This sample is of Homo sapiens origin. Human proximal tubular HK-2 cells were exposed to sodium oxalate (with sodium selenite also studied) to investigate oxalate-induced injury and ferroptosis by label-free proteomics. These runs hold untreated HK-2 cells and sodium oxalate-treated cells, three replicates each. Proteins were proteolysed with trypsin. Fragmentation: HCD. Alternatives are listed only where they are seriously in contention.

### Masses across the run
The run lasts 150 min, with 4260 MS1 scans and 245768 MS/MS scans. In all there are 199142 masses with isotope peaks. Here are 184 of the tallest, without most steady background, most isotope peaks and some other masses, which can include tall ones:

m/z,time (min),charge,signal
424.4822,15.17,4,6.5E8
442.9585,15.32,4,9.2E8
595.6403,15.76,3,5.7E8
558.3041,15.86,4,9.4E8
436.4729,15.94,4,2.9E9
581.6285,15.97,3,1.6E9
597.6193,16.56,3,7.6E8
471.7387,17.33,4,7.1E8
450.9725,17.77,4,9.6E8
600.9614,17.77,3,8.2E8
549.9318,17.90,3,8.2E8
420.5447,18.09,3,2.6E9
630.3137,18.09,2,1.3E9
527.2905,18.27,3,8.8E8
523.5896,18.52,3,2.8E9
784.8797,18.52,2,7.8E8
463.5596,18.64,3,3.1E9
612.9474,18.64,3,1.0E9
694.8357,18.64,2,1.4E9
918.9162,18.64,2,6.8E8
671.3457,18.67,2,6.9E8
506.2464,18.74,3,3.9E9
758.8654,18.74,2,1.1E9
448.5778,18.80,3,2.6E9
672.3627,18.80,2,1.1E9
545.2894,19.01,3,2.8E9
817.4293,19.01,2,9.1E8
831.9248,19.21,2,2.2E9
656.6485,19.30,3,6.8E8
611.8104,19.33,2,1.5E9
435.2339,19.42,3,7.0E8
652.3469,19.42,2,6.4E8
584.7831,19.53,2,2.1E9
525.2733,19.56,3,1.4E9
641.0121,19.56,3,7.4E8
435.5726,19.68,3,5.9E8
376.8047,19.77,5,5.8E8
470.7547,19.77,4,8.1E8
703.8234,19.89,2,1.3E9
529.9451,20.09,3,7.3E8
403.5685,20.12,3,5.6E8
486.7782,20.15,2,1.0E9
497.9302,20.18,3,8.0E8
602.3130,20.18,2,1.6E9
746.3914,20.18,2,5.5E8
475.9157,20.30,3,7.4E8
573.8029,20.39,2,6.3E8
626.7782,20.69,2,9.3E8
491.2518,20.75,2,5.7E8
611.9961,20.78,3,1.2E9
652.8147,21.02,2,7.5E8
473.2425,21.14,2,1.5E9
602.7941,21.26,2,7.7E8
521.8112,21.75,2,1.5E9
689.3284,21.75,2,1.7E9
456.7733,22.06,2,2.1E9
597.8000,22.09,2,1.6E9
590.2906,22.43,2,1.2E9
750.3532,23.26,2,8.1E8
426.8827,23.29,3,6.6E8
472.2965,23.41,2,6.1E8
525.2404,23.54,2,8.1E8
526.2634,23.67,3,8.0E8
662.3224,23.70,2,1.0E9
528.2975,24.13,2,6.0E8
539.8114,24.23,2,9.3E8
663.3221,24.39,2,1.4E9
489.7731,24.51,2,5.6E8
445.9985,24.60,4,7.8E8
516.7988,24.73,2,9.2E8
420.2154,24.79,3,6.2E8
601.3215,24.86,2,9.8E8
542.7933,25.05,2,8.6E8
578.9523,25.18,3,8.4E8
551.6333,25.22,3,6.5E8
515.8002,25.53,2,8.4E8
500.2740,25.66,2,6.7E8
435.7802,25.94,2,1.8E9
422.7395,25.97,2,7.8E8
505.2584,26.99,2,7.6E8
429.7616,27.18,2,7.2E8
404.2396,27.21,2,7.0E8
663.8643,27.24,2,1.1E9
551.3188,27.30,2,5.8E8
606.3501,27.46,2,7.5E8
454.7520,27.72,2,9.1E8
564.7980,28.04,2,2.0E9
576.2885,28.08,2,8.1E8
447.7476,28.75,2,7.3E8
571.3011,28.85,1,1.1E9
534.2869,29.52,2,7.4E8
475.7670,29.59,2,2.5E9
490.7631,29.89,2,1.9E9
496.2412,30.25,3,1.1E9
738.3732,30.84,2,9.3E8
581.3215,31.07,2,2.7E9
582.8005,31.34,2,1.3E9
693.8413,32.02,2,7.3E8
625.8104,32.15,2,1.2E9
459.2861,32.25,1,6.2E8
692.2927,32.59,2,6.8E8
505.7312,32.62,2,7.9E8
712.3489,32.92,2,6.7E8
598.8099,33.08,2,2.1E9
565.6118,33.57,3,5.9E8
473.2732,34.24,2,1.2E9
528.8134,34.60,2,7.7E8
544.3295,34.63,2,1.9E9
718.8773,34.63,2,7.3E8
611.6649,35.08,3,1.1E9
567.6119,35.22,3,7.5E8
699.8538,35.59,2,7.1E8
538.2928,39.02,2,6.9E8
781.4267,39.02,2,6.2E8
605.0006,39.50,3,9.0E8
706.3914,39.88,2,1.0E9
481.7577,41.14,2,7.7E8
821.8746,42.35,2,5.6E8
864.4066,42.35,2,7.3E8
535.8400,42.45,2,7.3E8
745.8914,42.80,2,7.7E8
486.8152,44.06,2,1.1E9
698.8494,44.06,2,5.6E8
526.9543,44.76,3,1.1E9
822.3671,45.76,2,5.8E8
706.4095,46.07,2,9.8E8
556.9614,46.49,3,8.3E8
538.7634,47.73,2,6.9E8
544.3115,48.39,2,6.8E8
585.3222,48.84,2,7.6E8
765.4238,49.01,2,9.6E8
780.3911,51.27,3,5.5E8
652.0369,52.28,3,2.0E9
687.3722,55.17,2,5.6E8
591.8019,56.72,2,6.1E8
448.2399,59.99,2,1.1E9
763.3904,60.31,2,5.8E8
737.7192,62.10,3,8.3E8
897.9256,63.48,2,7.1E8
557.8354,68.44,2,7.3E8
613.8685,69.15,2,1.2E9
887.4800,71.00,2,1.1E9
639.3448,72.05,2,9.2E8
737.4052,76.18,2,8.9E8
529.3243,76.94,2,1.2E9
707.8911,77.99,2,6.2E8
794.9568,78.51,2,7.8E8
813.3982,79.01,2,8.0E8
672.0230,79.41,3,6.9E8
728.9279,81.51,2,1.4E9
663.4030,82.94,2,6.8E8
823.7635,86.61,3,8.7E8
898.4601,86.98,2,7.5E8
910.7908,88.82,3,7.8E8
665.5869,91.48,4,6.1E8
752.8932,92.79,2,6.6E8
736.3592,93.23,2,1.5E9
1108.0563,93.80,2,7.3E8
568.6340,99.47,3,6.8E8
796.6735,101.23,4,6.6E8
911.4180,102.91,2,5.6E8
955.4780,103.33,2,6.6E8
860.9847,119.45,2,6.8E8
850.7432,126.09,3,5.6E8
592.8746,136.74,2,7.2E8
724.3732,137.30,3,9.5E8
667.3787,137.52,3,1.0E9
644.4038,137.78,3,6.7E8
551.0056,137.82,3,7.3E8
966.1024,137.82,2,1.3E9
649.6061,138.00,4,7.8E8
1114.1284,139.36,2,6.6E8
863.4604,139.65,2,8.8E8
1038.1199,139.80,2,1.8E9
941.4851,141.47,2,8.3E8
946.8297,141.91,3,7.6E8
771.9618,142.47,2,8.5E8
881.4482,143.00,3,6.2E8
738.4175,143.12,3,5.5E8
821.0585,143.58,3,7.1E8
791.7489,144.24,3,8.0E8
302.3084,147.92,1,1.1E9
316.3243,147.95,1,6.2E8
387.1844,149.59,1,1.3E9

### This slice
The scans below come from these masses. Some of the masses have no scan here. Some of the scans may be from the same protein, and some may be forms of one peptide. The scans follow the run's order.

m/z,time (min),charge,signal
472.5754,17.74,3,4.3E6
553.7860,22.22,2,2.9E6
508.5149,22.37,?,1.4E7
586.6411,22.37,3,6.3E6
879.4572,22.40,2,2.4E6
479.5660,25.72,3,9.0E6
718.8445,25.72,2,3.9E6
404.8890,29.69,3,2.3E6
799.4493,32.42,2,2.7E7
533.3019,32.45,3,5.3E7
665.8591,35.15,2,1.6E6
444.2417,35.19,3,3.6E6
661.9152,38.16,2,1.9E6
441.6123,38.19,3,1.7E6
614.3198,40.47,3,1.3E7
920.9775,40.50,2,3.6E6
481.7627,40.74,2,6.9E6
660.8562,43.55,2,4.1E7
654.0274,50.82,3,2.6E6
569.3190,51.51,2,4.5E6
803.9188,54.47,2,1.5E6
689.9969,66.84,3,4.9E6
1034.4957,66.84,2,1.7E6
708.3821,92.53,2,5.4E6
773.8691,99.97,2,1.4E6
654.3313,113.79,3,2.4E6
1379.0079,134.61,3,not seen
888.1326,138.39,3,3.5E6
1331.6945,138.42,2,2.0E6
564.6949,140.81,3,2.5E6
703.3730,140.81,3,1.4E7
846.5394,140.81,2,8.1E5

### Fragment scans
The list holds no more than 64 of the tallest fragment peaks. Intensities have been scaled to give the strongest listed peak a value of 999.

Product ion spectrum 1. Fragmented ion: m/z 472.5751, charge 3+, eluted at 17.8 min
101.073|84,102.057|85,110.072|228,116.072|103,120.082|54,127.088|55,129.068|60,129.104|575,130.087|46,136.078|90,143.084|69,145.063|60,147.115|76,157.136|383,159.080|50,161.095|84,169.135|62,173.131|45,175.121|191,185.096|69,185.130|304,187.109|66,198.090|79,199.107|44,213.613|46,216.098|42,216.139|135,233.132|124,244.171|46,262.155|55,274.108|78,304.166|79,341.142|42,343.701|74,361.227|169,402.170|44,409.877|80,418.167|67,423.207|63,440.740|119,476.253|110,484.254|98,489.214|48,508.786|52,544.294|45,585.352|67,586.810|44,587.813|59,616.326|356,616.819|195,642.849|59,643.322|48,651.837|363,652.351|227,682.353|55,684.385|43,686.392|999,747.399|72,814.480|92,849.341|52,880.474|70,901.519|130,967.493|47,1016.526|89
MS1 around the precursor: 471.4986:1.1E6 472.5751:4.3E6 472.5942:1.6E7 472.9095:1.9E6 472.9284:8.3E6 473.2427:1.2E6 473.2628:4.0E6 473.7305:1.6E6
What it could be:
1. STPYSPTQHLER [60%]
2. something unlisted [40%]
From: CYFIP-related Rac1 interactor B (CYRIB, Q9NUQ9), if the peptide is right
Peak labels:
y1 175.121
y2 304.166
y7 880.474
y7²⁺ 440.740
y8 967.493
y8²⁺ 484.254
y10³⁺ 409.877
a2 161.095
imm Q 101.073
imm E 102.057
imm H 110.072
imm Y 136.078

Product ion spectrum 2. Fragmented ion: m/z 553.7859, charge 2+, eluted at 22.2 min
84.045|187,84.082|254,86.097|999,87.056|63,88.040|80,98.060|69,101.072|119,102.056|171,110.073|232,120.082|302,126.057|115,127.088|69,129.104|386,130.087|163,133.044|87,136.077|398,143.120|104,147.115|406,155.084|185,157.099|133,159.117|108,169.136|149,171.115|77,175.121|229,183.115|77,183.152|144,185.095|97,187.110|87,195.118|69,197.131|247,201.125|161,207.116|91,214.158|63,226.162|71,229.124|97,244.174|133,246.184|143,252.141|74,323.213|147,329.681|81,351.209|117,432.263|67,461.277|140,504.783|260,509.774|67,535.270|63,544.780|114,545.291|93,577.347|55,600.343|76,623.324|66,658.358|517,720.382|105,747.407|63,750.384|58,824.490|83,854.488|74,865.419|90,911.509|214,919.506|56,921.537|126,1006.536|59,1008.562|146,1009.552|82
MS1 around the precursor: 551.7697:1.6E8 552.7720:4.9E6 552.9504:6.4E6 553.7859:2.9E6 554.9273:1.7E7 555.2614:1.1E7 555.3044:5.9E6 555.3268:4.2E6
What it could be:
1. QLDNNFEVK [60%]
2. something unlisted [40%]
From: Pre-mRNA-processing factor 19 (PRPF19, Q9UMS4), if the peptide is right
Peak labels:
y1 147.115
y2 246.184
y6 750.384
y7 865.419
y1-H2O 129.104
y1-NH3 130.087
a1 101.072
a2 214.158
prec-H2O²⁺ 544.780
imm E-H2O 84.045
imm K-NH3 84.082
imm L/I 86.097
imm N 87.056
imm D 88.040
imm E 102.056
imm F 120.082

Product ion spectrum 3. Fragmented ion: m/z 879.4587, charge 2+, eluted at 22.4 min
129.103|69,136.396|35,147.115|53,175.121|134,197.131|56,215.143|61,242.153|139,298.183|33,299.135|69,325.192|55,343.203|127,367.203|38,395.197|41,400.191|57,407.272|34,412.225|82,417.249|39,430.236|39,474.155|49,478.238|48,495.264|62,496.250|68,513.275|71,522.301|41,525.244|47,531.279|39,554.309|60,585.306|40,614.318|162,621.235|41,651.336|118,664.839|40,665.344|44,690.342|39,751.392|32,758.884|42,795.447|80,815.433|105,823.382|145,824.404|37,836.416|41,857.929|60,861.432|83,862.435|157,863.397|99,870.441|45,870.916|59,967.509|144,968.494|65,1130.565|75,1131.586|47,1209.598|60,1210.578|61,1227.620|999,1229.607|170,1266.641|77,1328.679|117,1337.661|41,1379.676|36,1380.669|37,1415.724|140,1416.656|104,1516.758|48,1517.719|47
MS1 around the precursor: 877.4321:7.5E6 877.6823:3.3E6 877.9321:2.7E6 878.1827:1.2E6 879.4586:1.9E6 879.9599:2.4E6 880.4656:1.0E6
What it could be:
1. GALTSTPYSPTQHLER [98%]
From: CYFIP-related Rac1 interactor B (CYRIB, Q9NUQ9)
Peak labels:
y1 175.121
y3 417.249
y4 554.309
y8 967.509
y9 1130.565
y10 1227.620
y10²⁺ 614.318
y11 1328.679
y11²⁺ 664.839
y12 1415.724
y13 1516.758
y13²⁺ 758.884
y14²⁺ 815.433
b3 242.153
b4 343.203
b5 430.236
b6 531.279
y5-NH3 665.344
y10-H2O 1209.598
b4-H2O 325.192
b5-H2O 412.225
b6-H2O 513.275
prec-H2O²⁺ 870.441
internal LT-H2O 197.131
internal LT 215.143

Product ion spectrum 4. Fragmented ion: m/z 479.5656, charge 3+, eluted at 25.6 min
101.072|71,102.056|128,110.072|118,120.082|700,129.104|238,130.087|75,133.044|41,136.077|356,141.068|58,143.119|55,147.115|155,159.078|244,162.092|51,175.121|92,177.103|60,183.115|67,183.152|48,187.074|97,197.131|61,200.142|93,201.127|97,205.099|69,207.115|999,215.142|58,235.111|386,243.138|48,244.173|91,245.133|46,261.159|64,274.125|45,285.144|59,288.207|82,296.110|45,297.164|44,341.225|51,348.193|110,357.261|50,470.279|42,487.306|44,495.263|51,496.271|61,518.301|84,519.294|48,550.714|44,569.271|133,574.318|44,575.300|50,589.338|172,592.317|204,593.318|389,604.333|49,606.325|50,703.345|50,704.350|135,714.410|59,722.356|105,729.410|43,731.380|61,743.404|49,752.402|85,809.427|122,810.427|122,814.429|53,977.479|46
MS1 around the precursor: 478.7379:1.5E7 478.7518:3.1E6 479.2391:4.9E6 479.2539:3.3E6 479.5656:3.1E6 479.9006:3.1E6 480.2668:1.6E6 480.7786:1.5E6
What it could be:
1. DALC(cam)YAHTFNPK [90%]
From: Cytosol aminopeptidase (LAP3, P28838)
Peak labels:
y1 147.115
y5 606.325
y6 743.404
y7 814.429
y8 977.479
y9²⁺ 569.271
b2 187.074
y1-H2O 129.104
y1-NH3 130.087
a2 159.078
imm H 110.072
imm F 120.082
imm C(cam) 133.044
imm Y 136.077

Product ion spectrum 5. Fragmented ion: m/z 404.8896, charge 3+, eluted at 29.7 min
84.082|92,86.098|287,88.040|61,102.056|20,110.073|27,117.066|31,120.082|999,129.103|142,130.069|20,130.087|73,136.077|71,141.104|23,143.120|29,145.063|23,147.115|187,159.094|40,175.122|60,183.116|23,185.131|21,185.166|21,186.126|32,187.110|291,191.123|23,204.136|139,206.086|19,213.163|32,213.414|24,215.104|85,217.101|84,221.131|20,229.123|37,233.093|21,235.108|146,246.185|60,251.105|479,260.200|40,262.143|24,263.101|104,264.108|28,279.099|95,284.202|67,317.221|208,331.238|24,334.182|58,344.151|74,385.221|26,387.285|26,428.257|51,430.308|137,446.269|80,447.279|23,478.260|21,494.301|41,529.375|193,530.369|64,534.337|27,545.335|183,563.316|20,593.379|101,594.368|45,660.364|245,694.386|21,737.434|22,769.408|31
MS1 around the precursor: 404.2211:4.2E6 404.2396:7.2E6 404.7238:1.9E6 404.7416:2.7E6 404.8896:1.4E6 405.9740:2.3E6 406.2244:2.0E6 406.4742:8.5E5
What it could be:
1. SGLWHSGLIDK [90%]
From: Torsin-1B (TOR1B, O14657)
Peak labels:
y1 147.115
y2 262.143
y5 545.335
y7²⁺ 385.221
y8²⁺ 478.260
y10²⁺ 563.316
b2 145.063
y1-H2O 129.103
y1-NH3 130.087
a2 117.066
imm K-NH3 84.082
imm L/I 86.098
imm D 88.040
imm H 110.073
imm W 159.094

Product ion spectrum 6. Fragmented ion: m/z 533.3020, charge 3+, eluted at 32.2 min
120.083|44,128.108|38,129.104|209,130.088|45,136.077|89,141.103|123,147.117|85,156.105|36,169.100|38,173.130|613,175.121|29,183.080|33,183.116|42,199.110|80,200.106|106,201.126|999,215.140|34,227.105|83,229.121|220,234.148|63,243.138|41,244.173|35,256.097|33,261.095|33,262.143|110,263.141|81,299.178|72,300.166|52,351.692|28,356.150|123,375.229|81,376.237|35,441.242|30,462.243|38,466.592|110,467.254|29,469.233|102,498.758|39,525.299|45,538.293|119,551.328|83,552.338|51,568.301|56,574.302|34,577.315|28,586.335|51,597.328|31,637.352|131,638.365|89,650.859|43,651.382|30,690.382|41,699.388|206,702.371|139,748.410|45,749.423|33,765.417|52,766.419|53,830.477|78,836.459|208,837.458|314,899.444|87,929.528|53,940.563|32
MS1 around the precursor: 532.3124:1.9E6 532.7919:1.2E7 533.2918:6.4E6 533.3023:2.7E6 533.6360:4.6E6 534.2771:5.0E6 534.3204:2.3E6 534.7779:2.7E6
What it could be:
1. TVPEELVKPEELSK [99%]
From: Pre-mRNA-processing factor 19 (PRPF19, Q9UMS4)
Peak labels:
y1 147.117
y2 234.148
y6 702.371
y6²⁺ 351.692
y7 830.477
y8 929.528
y10²⁺ 586.335
y11²⁺ 650.859
y12²⁺ 699.388
y12³⁺ 466.592
b2 201.126
y1-H2O 129.104
y1-NH3 130.088
y12-H2O²⁺ 690.382
b2-H2O 183.116
a2 173.130
internal PEE 356.150
internal PEEL 469.233
internal PEELV 568.301

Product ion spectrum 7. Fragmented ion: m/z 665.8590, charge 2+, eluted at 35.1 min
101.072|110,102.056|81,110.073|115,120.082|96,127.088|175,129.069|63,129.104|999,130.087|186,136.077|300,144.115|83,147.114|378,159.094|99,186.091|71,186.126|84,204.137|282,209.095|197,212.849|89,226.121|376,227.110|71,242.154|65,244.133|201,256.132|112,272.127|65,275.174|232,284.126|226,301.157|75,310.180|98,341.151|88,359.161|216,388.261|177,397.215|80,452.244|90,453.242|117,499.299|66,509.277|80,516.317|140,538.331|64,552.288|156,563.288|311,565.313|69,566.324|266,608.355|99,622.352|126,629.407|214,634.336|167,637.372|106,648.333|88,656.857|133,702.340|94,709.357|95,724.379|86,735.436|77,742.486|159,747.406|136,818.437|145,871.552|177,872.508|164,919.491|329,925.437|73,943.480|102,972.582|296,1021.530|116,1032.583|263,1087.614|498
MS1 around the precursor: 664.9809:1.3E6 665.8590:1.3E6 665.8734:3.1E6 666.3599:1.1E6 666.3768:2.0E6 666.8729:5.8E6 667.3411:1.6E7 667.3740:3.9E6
What it could be:
1. GGALC(cam)HILGAAYK [99%]
From: SWI/SNF complex subunit SMARCC1 (SMARCC1, Q92922)
Peak labels:
y1 147.114
y2 310.180
y4 452.244
y5 509.277
y6 622.352
y7 735.436
y8 872.508
b3 186.091
b7 709.357
b11 1021.530
y1-H2O 129.104
y1-NH3 130.087
prec-H2O²⁺ 656.857
imm H 110.073
imm Y 136.077

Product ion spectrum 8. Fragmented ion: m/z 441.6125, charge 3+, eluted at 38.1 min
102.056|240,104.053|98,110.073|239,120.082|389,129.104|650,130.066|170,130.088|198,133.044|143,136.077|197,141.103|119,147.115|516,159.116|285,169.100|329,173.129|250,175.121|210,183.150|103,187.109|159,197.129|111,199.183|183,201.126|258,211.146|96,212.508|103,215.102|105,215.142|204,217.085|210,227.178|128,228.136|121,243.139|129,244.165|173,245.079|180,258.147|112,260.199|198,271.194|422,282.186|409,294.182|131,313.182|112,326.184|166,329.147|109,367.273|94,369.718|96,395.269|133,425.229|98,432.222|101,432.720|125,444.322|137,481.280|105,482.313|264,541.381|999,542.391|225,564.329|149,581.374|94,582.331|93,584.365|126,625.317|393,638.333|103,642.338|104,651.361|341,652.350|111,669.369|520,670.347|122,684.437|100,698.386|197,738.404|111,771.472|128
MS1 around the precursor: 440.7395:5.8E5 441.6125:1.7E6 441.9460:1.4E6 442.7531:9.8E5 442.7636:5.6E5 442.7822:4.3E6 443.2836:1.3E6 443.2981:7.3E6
What it could be:
1. KPPSATSIPAILK [99%]
From: Pre-mRNA-processing factor 19 (PRPF19, Q9UMS4)
Peak labels:
y1 147.115
y2 260.199
y4 444.322
y5 541.381
y5²⁺ 271.194
b5 481.280
b6 582.331
b7 669.369
y1-H2O 129.104
y1-NH3 130.088
b6-H2O 564.329
b7-H2O 651.361
b7-NH3 652.350
b7-H2O²⁺ 326.184
internal IPA 282.186
internal IPAI 395.269

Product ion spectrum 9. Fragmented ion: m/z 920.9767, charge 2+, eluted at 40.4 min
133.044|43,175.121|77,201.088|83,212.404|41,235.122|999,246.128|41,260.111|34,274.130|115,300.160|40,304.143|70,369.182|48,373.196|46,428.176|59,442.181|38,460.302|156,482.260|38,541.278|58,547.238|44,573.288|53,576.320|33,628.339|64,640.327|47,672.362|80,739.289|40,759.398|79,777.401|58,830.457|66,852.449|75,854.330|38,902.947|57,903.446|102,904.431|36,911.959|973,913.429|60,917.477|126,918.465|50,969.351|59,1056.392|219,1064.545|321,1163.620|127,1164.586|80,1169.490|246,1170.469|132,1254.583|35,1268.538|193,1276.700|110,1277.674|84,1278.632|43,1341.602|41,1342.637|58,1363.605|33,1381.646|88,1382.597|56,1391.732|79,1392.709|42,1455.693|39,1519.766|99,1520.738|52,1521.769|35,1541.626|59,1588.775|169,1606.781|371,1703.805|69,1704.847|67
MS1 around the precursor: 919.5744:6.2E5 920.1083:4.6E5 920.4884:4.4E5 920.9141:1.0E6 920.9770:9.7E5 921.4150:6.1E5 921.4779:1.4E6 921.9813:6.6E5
What it could be:
1. HPSQDLVFSASPDATIR [99%]
From: Pre-mRNA-processing factor 19 (PRPF19, Q9UMS4)
Peak labels:
y1 175.121
y6 672.362
y7 759.398
y8 830.457
y9 917.477
y10 1064.545
y11 1163.620
y12 1276.700
y13 1391.732
y14 1519.766
y15 1606.781
y16²⁺ 852.449
b2 235.122
b7 777.401
b13 1381.646
y15-H2O 1588.775
b3-H2O 304.143
b5-H2O 547.238
b13-H2O 1363.605
prec-H2O²⁺ 911.959

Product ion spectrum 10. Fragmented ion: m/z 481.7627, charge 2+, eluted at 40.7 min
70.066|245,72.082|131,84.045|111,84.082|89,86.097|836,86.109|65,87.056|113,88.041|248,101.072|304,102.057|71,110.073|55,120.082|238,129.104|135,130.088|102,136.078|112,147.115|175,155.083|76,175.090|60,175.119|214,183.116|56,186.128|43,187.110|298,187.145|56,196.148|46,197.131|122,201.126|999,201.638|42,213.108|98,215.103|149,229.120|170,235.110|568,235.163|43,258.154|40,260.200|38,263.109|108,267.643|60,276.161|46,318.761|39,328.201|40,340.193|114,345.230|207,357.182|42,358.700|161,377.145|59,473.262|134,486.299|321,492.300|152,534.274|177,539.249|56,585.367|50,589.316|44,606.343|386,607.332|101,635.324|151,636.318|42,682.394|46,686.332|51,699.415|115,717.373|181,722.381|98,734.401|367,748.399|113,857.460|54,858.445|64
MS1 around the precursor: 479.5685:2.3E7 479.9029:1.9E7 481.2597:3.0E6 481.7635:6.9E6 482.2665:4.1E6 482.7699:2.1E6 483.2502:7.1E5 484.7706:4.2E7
What it could be:
1. DLQNFGLR [99%]
From: SWI/SNF complex subunit SMARCC1 (SMARCC1, Q92922)
Peak labels:
y1 175.119
y3 345.230
y4 492.300
y5 606.343
y6 734.401
b2 229.120
b3 357.182
y3-NH3 328.201
y5-NH3 589.316
y6-NH3 717.373
a1 88.041
a2 201.126
imm Q-NH3 84.045
imm L/I 86.097
imm N 87.056
imm Q 101.072
imm F 120.082

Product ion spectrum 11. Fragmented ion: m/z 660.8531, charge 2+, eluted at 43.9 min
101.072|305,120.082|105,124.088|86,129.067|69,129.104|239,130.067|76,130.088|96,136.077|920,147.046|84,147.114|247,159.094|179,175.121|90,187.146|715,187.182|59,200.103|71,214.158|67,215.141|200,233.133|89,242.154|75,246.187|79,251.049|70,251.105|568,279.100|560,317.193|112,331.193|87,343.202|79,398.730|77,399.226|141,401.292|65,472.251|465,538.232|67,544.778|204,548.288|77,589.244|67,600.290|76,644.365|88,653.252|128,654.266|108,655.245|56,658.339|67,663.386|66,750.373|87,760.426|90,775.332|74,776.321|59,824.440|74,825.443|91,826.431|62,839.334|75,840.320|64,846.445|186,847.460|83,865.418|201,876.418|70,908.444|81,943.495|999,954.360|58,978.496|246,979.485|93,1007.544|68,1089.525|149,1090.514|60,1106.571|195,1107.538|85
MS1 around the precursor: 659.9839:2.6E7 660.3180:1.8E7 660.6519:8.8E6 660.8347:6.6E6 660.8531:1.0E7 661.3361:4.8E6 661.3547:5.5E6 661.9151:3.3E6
What it could be:
1. TLQLDNNFEVK [99%]
From: Pre-mRNA-processing factor 19 (PRPF19, Q9UMS4)
Peak labels:
y1 147.114
y2 246.187
y7 865.418
y8 978.496
y9 1106.571
b2 215.141
b3 343.202
y1-H2O 129.104
y1-NH3 130.088
y9-NH3 1089.525
y9-H2O²⁺ 544.778
a2 187.146
imm Q 101.072
imm F 120.082

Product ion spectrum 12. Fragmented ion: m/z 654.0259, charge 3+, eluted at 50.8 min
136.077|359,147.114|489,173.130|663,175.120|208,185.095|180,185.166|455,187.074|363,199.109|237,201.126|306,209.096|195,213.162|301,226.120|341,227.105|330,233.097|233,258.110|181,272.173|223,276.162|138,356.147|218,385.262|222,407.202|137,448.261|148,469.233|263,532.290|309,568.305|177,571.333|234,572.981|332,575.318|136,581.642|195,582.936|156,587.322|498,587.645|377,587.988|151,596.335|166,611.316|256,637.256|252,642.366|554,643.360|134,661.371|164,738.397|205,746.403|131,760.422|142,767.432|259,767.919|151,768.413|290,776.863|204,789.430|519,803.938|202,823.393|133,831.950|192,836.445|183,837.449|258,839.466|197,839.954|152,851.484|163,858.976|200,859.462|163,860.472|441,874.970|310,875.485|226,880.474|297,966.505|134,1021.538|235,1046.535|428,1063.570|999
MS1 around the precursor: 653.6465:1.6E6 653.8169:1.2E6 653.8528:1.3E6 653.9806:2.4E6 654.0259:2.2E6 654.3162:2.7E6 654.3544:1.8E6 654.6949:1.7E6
What it could be: not identified

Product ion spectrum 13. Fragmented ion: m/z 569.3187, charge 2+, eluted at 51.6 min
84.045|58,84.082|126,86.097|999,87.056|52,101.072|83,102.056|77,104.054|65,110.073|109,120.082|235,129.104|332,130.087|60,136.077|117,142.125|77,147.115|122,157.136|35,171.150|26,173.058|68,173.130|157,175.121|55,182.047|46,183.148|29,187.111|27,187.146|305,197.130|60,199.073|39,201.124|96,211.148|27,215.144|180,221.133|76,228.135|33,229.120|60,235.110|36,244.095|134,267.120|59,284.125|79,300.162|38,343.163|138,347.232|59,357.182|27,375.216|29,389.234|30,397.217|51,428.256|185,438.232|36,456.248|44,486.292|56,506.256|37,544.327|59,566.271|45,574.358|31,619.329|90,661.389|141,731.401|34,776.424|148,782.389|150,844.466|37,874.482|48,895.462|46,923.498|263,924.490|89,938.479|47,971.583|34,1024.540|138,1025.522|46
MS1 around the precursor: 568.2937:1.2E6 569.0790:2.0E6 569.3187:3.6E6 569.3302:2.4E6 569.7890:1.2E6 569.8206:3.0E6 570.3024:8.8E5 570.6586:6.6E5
What it could be:
1. ITFDSGGISIK [99%]
From: Cytosol aminopeptidase (LAP3, P28838)
Peak labels:
y1 147.115
y3 347.232
y6 574.358
y7 661.389
y8 776.424
y9 923.498
y10 1024.540
b2 215.144
y1-H2O 129.104
y1-NH3 130.087
b2-H2O 197.130
a2 187.146
internal IS-CO 173.130
internal IS 201.124
internal GGI 228.135
imm K-NH3 84.082
imm L/I 86.097
imm F 120.082

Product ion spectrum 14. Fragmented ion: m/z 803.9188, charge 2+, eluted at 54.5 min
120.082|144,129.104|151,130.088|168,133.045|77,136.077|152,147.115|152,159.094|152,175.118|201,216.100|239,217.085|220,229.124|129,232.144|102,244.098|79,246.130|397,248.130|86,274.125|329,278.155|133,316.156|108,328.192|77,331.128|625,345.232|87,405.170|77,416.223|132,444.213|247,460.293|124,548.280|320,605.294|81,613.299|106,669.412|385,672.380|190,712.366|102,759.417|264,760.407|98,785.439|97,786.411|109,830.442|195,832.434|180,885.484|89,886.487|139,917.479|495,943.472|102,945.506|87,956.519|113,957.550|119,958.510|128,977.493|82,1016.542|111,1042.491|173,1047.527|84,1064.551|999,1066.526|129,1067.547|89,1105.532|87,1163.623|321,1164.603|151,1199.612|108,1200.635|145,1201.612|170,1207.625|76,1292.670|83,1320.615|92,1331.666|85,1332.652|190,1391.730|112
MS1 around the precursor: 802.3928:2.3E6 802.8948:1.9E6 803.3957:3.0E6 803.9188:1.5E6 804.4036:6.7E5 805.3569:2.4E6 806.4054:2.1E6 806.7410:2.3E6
Against scan 9, this peptide measures about 234.12 Da lighter. Recurring here: scan 9's y1, y8, y9, y10, y11 and y13.
What it could be:
1. SQDLVFSASPDATIR [99%]
From: Pre-mRNA-processing factor 19 (PRPF19, Q9UMS4)
Peak labels:
y1 175.118
y4 460.293
y6 672.380
y7 759.417
y8 830.442
y9 917.479
y10 1064.551
y11 1163.623
y13 1391.730
y14²⁺ 760.407
b2 216.100
b3 331.128
b4 444.213
y10-NH3 1047.527
internal DLV 328.192
imm F 120.082

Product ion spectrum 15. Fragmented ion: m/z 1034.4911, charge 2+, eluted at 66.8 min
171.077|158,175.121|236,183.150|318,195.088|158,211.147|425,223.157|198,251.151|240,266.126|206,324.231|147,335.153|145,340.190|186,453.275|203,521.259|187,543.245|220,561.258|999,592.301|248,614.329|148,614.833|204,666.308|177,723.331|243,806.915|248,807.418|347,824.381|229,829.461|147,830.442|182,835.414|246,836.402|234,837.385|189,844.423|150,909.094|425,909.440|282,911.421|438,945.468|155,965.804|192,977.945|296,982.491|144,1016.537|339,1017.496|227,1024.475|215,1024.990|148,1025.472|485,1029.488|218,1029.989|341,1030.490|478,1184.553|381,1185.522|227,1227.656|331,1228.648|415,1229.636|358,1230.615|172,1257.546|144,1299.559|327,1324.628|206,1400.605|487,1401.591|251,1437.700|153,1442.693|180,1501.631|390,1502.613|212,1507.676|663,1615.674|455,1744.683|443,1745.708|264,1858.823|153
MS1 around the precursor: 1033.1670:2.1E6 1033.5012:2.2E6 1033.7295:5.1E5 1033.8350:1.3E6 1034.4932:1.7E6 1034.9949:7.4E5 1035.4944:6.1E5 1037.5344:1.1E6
What it could be:
1. LPIENTTDC(cam)LSTMASVC(cam)R [99%]
From: CYFIP-related Rac1 interactor B (CYRIB, Q9NUQ9)
Peak labels:
y1 175.121
y2 335.153
y4 521.259
y5 592.301
y6 723.331
y7 824.381
y8 911.421
y11 1299.559
y12 1400.605
y17²⁺ 977.945
b2 211.147
b3 324.231
b4 453.275
a2 183.150
prec-H2O²⁺ 1025.472
internal PIE 340.190

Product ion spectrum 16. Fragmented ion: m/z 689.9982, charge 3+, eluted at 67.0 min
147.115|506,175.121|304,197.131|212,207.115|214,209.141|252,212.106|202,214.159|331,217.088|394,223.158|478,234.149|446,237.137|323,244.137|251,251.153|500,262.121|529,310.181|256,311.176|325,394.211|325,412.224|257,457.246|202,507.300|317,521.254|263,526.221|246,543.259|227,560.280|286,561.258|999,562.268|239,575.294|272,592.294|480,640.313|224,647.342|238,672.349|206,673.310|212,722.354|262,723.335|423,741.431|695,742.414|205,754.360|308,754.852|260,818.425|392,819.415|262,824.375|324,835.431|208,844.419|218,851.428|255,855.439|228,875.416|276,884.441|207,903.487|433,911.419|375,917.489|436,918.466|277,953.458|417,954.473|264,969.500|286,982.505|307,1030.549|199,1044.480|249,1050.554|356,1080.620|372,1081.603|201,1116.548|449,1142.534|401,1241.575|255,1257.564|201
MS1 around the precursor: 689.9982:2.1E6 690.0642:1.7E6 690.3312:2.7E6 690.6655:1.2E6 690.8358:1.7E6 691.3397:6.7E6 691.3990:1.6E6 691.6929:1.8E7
The same neutral mass as scan 15, at another charge and at about the same time. Shared peaks include that scan's y1, y4, y5, y6, y7 and y8.
What it could be:
1. LPIENTTDC(cam)LSTMASVC(cam)R [90%]
From: CYFIP-related Rac1 interactor B (CYRIB, Q9NUQ9)
Peak labels:
y1 175.121
y4 521.254
y5 592.294
y6 723.335
y7 824.375
y8 911.419
b8 884.441
b9 1044.480

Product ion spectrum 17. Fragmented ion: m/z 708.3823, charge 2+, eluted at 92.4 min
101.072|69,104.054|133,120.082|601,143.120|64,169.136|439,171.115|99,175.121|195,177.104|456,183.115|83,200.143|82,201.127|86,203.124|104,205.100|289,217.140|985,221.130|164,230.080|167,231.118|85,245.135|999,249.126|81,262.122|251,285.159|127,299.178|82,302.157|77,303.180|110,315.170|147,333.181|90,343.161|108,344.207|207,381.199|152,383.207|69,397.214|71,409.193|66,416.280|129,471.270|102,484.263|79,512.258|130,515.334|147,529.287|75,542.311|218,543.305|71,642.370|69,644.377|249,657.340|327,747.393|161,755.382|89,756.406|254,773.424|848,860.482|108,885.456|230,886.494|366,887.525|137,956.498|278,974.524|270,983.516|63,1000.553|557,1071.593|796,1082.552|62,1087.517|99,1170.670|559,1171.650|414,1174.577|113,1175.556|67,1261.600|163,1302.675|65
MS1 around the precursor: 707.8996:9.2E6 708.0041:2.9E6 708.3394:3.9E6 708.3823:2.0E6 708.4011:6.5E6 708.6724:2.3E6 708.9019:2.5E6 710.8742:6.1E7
What it could be:
1. MVNALENLAGIDR [95%]
From: Transient receptor potential cation channel subfamily M member 1 (TRPM1, Q7Z4N2)
Peak labels:
y1 175.121
y6 644.377
y9 1000.553
y10 1071.593
b2 231.118
b5 529.287
b8 885.456
b9 956.498
y9-NH3 983.516
b5-NH3 512.258
a2 203.124
internal VNA 285.159
imm M 104.054

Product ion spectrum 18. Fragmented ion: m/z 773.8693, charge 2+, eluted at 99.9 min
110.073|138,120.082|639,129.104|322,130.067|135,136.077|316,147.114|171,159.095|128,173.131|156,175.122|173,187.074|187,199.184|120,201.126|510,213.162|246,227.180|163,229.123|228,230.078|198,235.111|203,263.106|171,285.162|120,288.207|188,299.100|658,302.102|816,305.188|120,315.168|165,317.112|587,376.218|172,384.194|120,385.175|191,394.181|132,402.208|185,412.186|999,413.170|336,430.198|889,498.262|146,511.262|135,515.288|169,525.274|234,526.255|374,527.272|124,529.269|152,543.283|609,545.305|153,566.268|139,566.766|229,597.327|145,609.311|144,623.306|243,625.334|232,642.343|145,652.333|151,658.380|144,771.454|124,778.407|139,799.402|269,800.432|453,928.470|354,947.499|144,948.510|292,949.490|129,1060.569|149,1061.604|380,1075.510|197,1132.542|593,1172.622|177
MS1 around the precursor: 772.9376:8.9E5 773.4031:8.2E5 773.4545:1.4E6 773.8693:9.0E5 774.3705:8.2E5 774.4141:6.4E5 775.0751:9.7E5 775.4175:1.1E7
What it could be:
1. ADDLGFEFFEASAK [99%]
From: Ras-related protein Rab-3D (RAB3D, O95716)
Peak labels:
y1 147.114
y3 305.188
y4 376.218
y6 652.333
y7 799.402
y9 1075.510
y10 1132.542
y10²⁺ 566.766
y11²⁺ 623.306
b2 187.074
b3 302.102
y1-H2O 129.104
y2-NH3 201.126
imm F 120.082

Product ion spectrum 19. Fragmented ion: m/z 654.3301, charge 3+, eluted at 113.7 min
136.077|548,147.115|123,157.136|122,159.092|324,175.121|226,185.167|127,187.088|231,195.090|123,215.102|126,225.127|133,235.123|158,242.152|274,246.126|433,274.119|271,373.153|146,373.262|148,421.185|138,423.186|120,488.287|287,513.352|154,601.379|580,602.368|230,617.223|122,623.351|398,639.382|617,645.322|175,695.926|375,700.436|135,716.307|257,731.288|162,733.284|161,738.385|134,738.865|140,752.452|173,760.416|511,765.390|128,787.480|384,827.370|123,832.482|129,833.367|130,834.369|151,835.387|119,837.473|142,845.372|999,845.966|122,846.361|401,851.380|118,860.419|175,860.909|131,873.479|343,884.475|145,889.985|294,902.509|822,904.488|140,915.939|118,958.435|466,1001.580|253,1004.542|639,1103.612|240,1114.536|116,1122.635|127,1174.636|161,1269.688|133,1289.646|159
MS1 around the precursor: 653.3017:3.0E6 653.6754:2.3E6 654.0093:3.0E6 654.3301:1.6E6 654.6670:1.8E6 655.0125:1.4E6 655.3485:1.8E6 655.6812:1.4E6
What it could be:
1. LQDEWDAVMLHSFTLR [90%]
From: Pre-mRNA-processing factor 19 (PRPF19, Q9UMS4)
Peak labels:
y1 175.121
y5 623.351
y6 760.416
y8 1004.542
y9 1103.612
y10 1174.636
y12²⁺ 738.385
y14²⁺ 860.419
b2 242.152
y15-NH3²⁺ 915.939
b2-NH3 225.127
internal WDA 373.153
imm W 159.092

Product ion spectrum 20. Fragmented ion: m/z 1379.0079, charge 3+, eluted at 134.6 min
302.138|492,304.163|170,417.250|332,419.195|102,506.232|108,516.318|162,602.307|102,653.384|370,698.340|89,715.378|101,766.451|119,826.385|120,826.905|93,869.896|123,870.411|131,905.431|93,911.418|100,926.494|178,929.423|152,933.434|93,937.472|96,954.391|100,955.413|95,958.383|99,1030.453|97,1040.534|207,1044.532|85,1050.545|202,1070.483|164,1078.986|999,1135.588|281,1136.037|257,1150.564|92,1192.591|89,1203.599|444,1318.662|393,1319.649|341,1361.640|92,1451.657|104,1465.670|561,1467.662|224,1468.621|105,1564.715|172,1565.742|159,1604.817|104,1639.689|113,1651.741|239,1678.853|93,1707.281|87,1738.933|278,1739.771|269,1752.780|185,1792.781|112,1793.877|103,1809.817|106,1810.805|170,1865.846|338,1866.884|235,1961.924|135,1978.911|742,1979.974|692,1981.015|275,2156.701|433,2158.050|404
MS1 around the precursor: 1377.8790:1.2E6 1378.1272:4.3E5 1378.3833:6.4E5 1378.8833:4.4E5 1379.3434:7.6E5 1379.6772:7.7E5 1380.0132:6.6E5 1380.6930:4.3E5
What it could be:
1. SVDLGEDNVTEQTNHIIIPSYASWFDYNC(cam)IHVIER [99%]
From: SWI/SNF complex subunit SMARCC1 (SMARCC1, Q92922)
Peak labels:
y2 304.163
y3 417.250
y4 516.318
y5 653.384
y6 766.451
y7 926.494
y8 1040.534
y9 1203.599
y9²⁺ 602.307
y11 1465.670
y12 1651.741
y12²⁺ 826.385
y13²⁺ 869.896
y14 1809.817
y14²⁺ 905.431
y17²⁺ 1078.986
b3 302.138
b9 929.423
b10 1030.453
b15 1639.689
b16 1752.780
b17²⁺ 933.434
y14-NH3 1792.781
y17-NH3²⁺ 1070.483
b9-H2O 911.418
b18-NH3 1961.924
internal PSYA 419.195
y14 iso1 1810.805

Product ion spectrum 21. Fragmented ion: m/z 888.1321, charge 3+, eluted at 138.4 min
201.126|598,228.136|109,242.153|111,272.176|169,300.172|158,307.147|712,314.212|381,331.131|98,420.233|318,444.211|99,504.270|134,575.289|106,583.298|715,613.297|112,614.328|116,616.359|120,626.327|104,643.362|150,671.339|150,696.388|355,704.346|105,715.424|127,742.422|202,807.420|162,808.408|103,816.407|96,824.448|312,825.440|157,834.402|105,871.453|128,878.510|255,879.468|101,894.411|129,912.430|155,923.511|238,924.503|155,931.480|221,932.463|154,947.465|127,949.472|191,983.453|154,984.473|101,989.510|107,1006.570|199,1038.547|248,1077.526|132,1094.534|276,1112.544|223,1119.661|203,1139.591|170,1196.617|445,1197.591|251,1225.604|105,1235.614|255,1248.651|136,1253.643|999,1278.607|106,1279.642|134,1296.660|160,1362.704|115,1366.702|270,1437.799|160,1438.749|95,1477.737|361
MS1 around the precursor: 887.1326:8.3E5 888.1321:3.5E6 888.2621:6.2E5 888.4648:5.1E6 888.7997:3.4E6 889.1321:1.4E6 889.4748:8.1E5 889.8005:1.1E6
What it could be:
1. SLIFDQSGTYLALGGTDVQIYIC(cam)K [99%]
From: Pre-mRNA-processing factor 19 (PRPF19, Q9UMS4)
Peak labels:
y2 307.147
y3 420.233
y4 583.298
y5 696.388
y6 824.448
y7 923.511
y8 1038.547
y9 1139.591
y10 1196.617
y11 1253.643
y12 1366.702
b2 201.126
b3 314.212
b9 949.472
b10 1112.544
b11 1225.604
b12 1296.660
y6-NH3 807.420
y11-H2O 1235.614
b9-H2O 931.480
b9-NH3 932.463
b10-H2O 1094.534
b12-NH3 1279.642
internal VQ 228.136
internal QI 242.153
internal DQS 331.131
internal TDVQ 444.211

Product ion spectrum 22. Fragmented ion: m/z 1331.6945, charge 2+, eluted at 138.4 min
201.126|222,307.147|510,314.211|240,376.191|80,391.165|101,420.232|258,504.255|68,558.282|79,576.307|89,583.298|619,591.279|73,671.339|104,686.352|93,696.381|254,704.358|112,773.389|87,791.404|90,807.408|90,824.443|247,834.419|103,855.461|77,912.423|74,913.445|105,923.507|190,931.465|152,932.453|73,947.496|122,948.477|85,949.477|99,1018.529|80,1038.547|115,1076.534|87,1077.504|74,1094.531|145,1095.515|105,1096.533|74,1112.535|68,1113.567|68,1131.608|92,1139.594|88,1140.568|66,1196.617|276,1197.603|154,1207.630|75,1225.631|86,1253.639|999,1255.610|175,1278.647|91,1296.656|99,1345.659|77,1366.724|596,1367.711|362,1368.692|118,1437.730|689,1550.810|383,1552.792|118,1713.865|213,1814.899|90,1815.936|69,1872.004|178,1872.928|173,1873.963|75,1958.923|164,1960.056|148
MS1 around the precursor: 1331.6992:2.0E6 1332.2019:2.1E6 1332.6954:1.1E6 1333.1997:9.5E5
Same neutral mass as scan 21, at another charge and at about the same time. The peaks in common include scan 21's y5, y6, y7, y8, y9, y10, y11 and y12.
What it could be:
1. SLIFDQSGTYLALGGTDVQIYIC(cam)K [99%]
From: Pre-mRNA-processing factor 19 (PRPF19, Q9UMS4)
Peak labels:
y2 307.147
y3 420.232
y4 583.298
y5 696.381
y6 824.443
y7 923.507
y8 1038.547
y9 1139.594
y10 1196.617
y11 1253.639
y12 1366.724
y13 1437.730
y14 1550.810
y17 1872.004
b2 201.126
b3 314.211
b5 576.307
b6 704.358
b7 791.404
b9 949.477
b10 1112.535
b11 1225.631
b12 1296.656
y6-NH3 807.408
b6-H2O 686.352
b7-H2O 773.389
b9-H2O 931.465
b9-NH3 932.453
b10-H2O 1094.531
b10-NH3 1095.515
b11-H2O 1207.630
b12-H2O 1278.647
internal IFD 376.191
internal FDQ 391.165
internal IFDQ 504.255

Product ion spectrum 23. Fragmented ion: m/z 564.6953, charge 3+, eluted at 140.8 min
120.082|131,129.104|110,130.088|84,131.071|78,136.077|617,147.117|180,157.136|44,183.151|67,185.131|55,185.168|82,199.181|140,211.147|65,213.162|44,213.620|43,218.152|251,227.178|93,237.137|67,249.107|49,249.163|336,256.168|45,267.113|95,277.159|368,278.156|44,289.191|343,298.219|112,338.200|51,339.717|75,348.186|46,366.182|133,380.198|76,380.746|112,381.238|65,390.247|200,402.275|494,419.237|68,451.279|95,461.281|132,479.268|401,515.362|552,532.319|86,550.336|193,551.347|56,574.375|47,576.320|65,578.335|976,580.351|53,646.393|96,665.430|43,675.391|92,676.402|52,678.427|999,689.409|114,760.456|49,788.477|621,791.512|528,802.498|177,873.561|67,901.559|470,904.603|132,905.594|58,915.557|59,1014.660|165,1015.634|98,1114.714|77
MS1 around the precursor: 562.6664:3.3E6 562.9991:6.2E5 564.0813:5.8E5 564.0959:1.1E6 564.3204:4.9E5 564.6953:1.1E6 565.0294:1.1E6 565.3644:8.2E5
What it could be:
1. VLEHVPLLLYILAAK [99%]
From: Small integral membrane protein 11 (SMIM11, P58511)
Peak labels:
y1 147.117
y2 218.152
y3 289.191
y4 402.275
y5 515.362
y6 678.427
y6²⁺ 339.717
y7 791.512
y8 904.603
b2 213.162
b4 479.268
b5 578.335
b6 675.391
b6²⁺ 338.200
b7 788.477
b8 901.559
b8²⁺ 451.279
y1-H2O 129.104
y1-NH3 130.088
b10-H2O²⁺ 580.351
a2 185.168
a8 873.561
internal LA-CO 157.136
internal PL-CO 183.151
internal LA 185.131
internal LL-CO 199.181
internal PL 211.147
internal LL 227.178
internal HV 237.137
internal LY-CO 249.163
internal LAA 256.168
internal EH 267.113
internal LY 277.159
internal EHV 366.182
internal LEH 380.198
internal YILA 461.281
imm Y 136.077

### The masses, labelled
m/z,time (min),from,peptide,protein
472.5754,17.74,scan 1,STPYSPTQHLER (uncertain),"CYRIB, if the peptide is right"
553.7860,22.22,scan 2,QLDNNFEVK (uncertain),"PRPF19, if the peptide is right"
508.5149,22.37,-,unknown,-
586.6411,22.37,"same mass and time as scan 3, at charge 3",GALTSTPYSPTQHLER,CYRIB
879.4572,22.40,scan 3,GALTSTPYSPTQHLER,CYRIB
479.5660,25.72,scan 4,DALC(cam)YAHTFNPK,LAP3
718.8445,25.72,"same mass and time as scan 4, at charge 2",DALC(cam)YAHTFNPK,LAP3
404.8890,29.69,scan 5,SGLWHSGLIDK,TOR1B
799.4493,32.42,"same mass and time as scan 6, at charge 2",TVPEELVKPEELSK,PRPF19
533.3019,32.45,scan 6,TVPEELVKPEELSK,PRPF19
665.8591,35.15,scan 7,GGALC(cam)HILGAAYK,SMARCC1
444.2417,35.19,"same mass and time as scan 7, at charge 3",GGALC(cam)HILGAAYK,SMARCC1
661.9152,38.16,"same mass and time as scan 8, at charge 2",KPPSATSIPAILK,PRPF19
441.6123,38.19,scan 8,KPPSATSIPAILK,PRPF19
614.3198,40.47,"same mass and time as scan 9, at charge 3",HPSQDLVFSASPDATIR,PRPF19
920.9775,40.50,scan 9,HPSQDLVFSASPDATIR,PRPF19
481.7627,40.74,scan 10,DLQNFGLR,SMARCC1
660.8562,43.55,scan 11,TLQLDNNFEVK,PRPF19
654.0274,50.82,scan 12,unknown,-
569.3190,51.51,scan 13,ITFDSGGISIK,LAP3
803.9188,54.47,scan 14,SQDLVFSASPDATIR,PRPF19
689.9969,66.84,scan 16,LPIENTTDC(cam)LSTMASVC(cam)R,CYRIB
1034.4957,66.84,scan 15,LPIENTTDC(cam)LSTMASVC(cam)R,CYRIB
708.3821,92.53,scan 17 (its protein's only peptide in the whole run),MVNALENLAGIDR,TRPM1 (rests on one peptide)
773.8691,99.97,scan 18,ADDLGFEFFEASAK,RAB3D
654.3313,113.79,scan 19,LQDEWDAVMLHSFTLR,PRPF19
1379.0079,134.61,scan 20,SVDLGEDNVTEQTNHIIIPSYASWFDYNC(cam)IHVIER,SMARCC1
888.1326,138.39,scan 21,SLIFDQSGTYLALGGTDVQIYIC(cam)K,PRPF19
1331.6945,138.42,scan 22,SLIFDQSGTYLALGGTDVQIYIC(cam)K,PRPF19
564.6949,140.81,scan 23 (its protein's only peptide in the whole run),VLEHVPLLLYILAAK,SMIM11 (rests on one peptide)
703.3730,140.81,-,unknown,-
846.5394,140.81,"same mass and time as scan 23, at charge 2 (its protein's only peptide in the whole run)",VLEHVPLLLYILAAK,SMIM11 (rests on one peptide)

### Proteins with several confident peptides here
- Scans 3, 15 and 16: 2 peptides of CYFIP-related Rac1 interactor B (CYRIB, Q9NUQ9). These scans cover residues 109-124 and 215-232 of its 324 residues. Scan 1 may belong here too.
- Scans 4 and 13: 2 peptides of Cytosol aminopeptidase (LAP3, P28838). These scans cover residues 284-294 and 373-384 of its 519 residues.
- Scans 6, 8, 9, 11, 14, 19, 21 and 22: 7 peptides of Pre-mRNA-processing factor 19 (PRPF19, Q9UMS4). These scans cover residues 64-76, 78-93, 193-206, 273-289 and 429-463 of its 504 residues. Scan 2 may belong here too.
- Scans 7, 10 and 20: 3 peptides of SWI/SNF complex subunit SMARCC1 (SMARCC1, Q92922). These scans cover residues 115-127, 434-468 and 595-602 of its 1105 residues.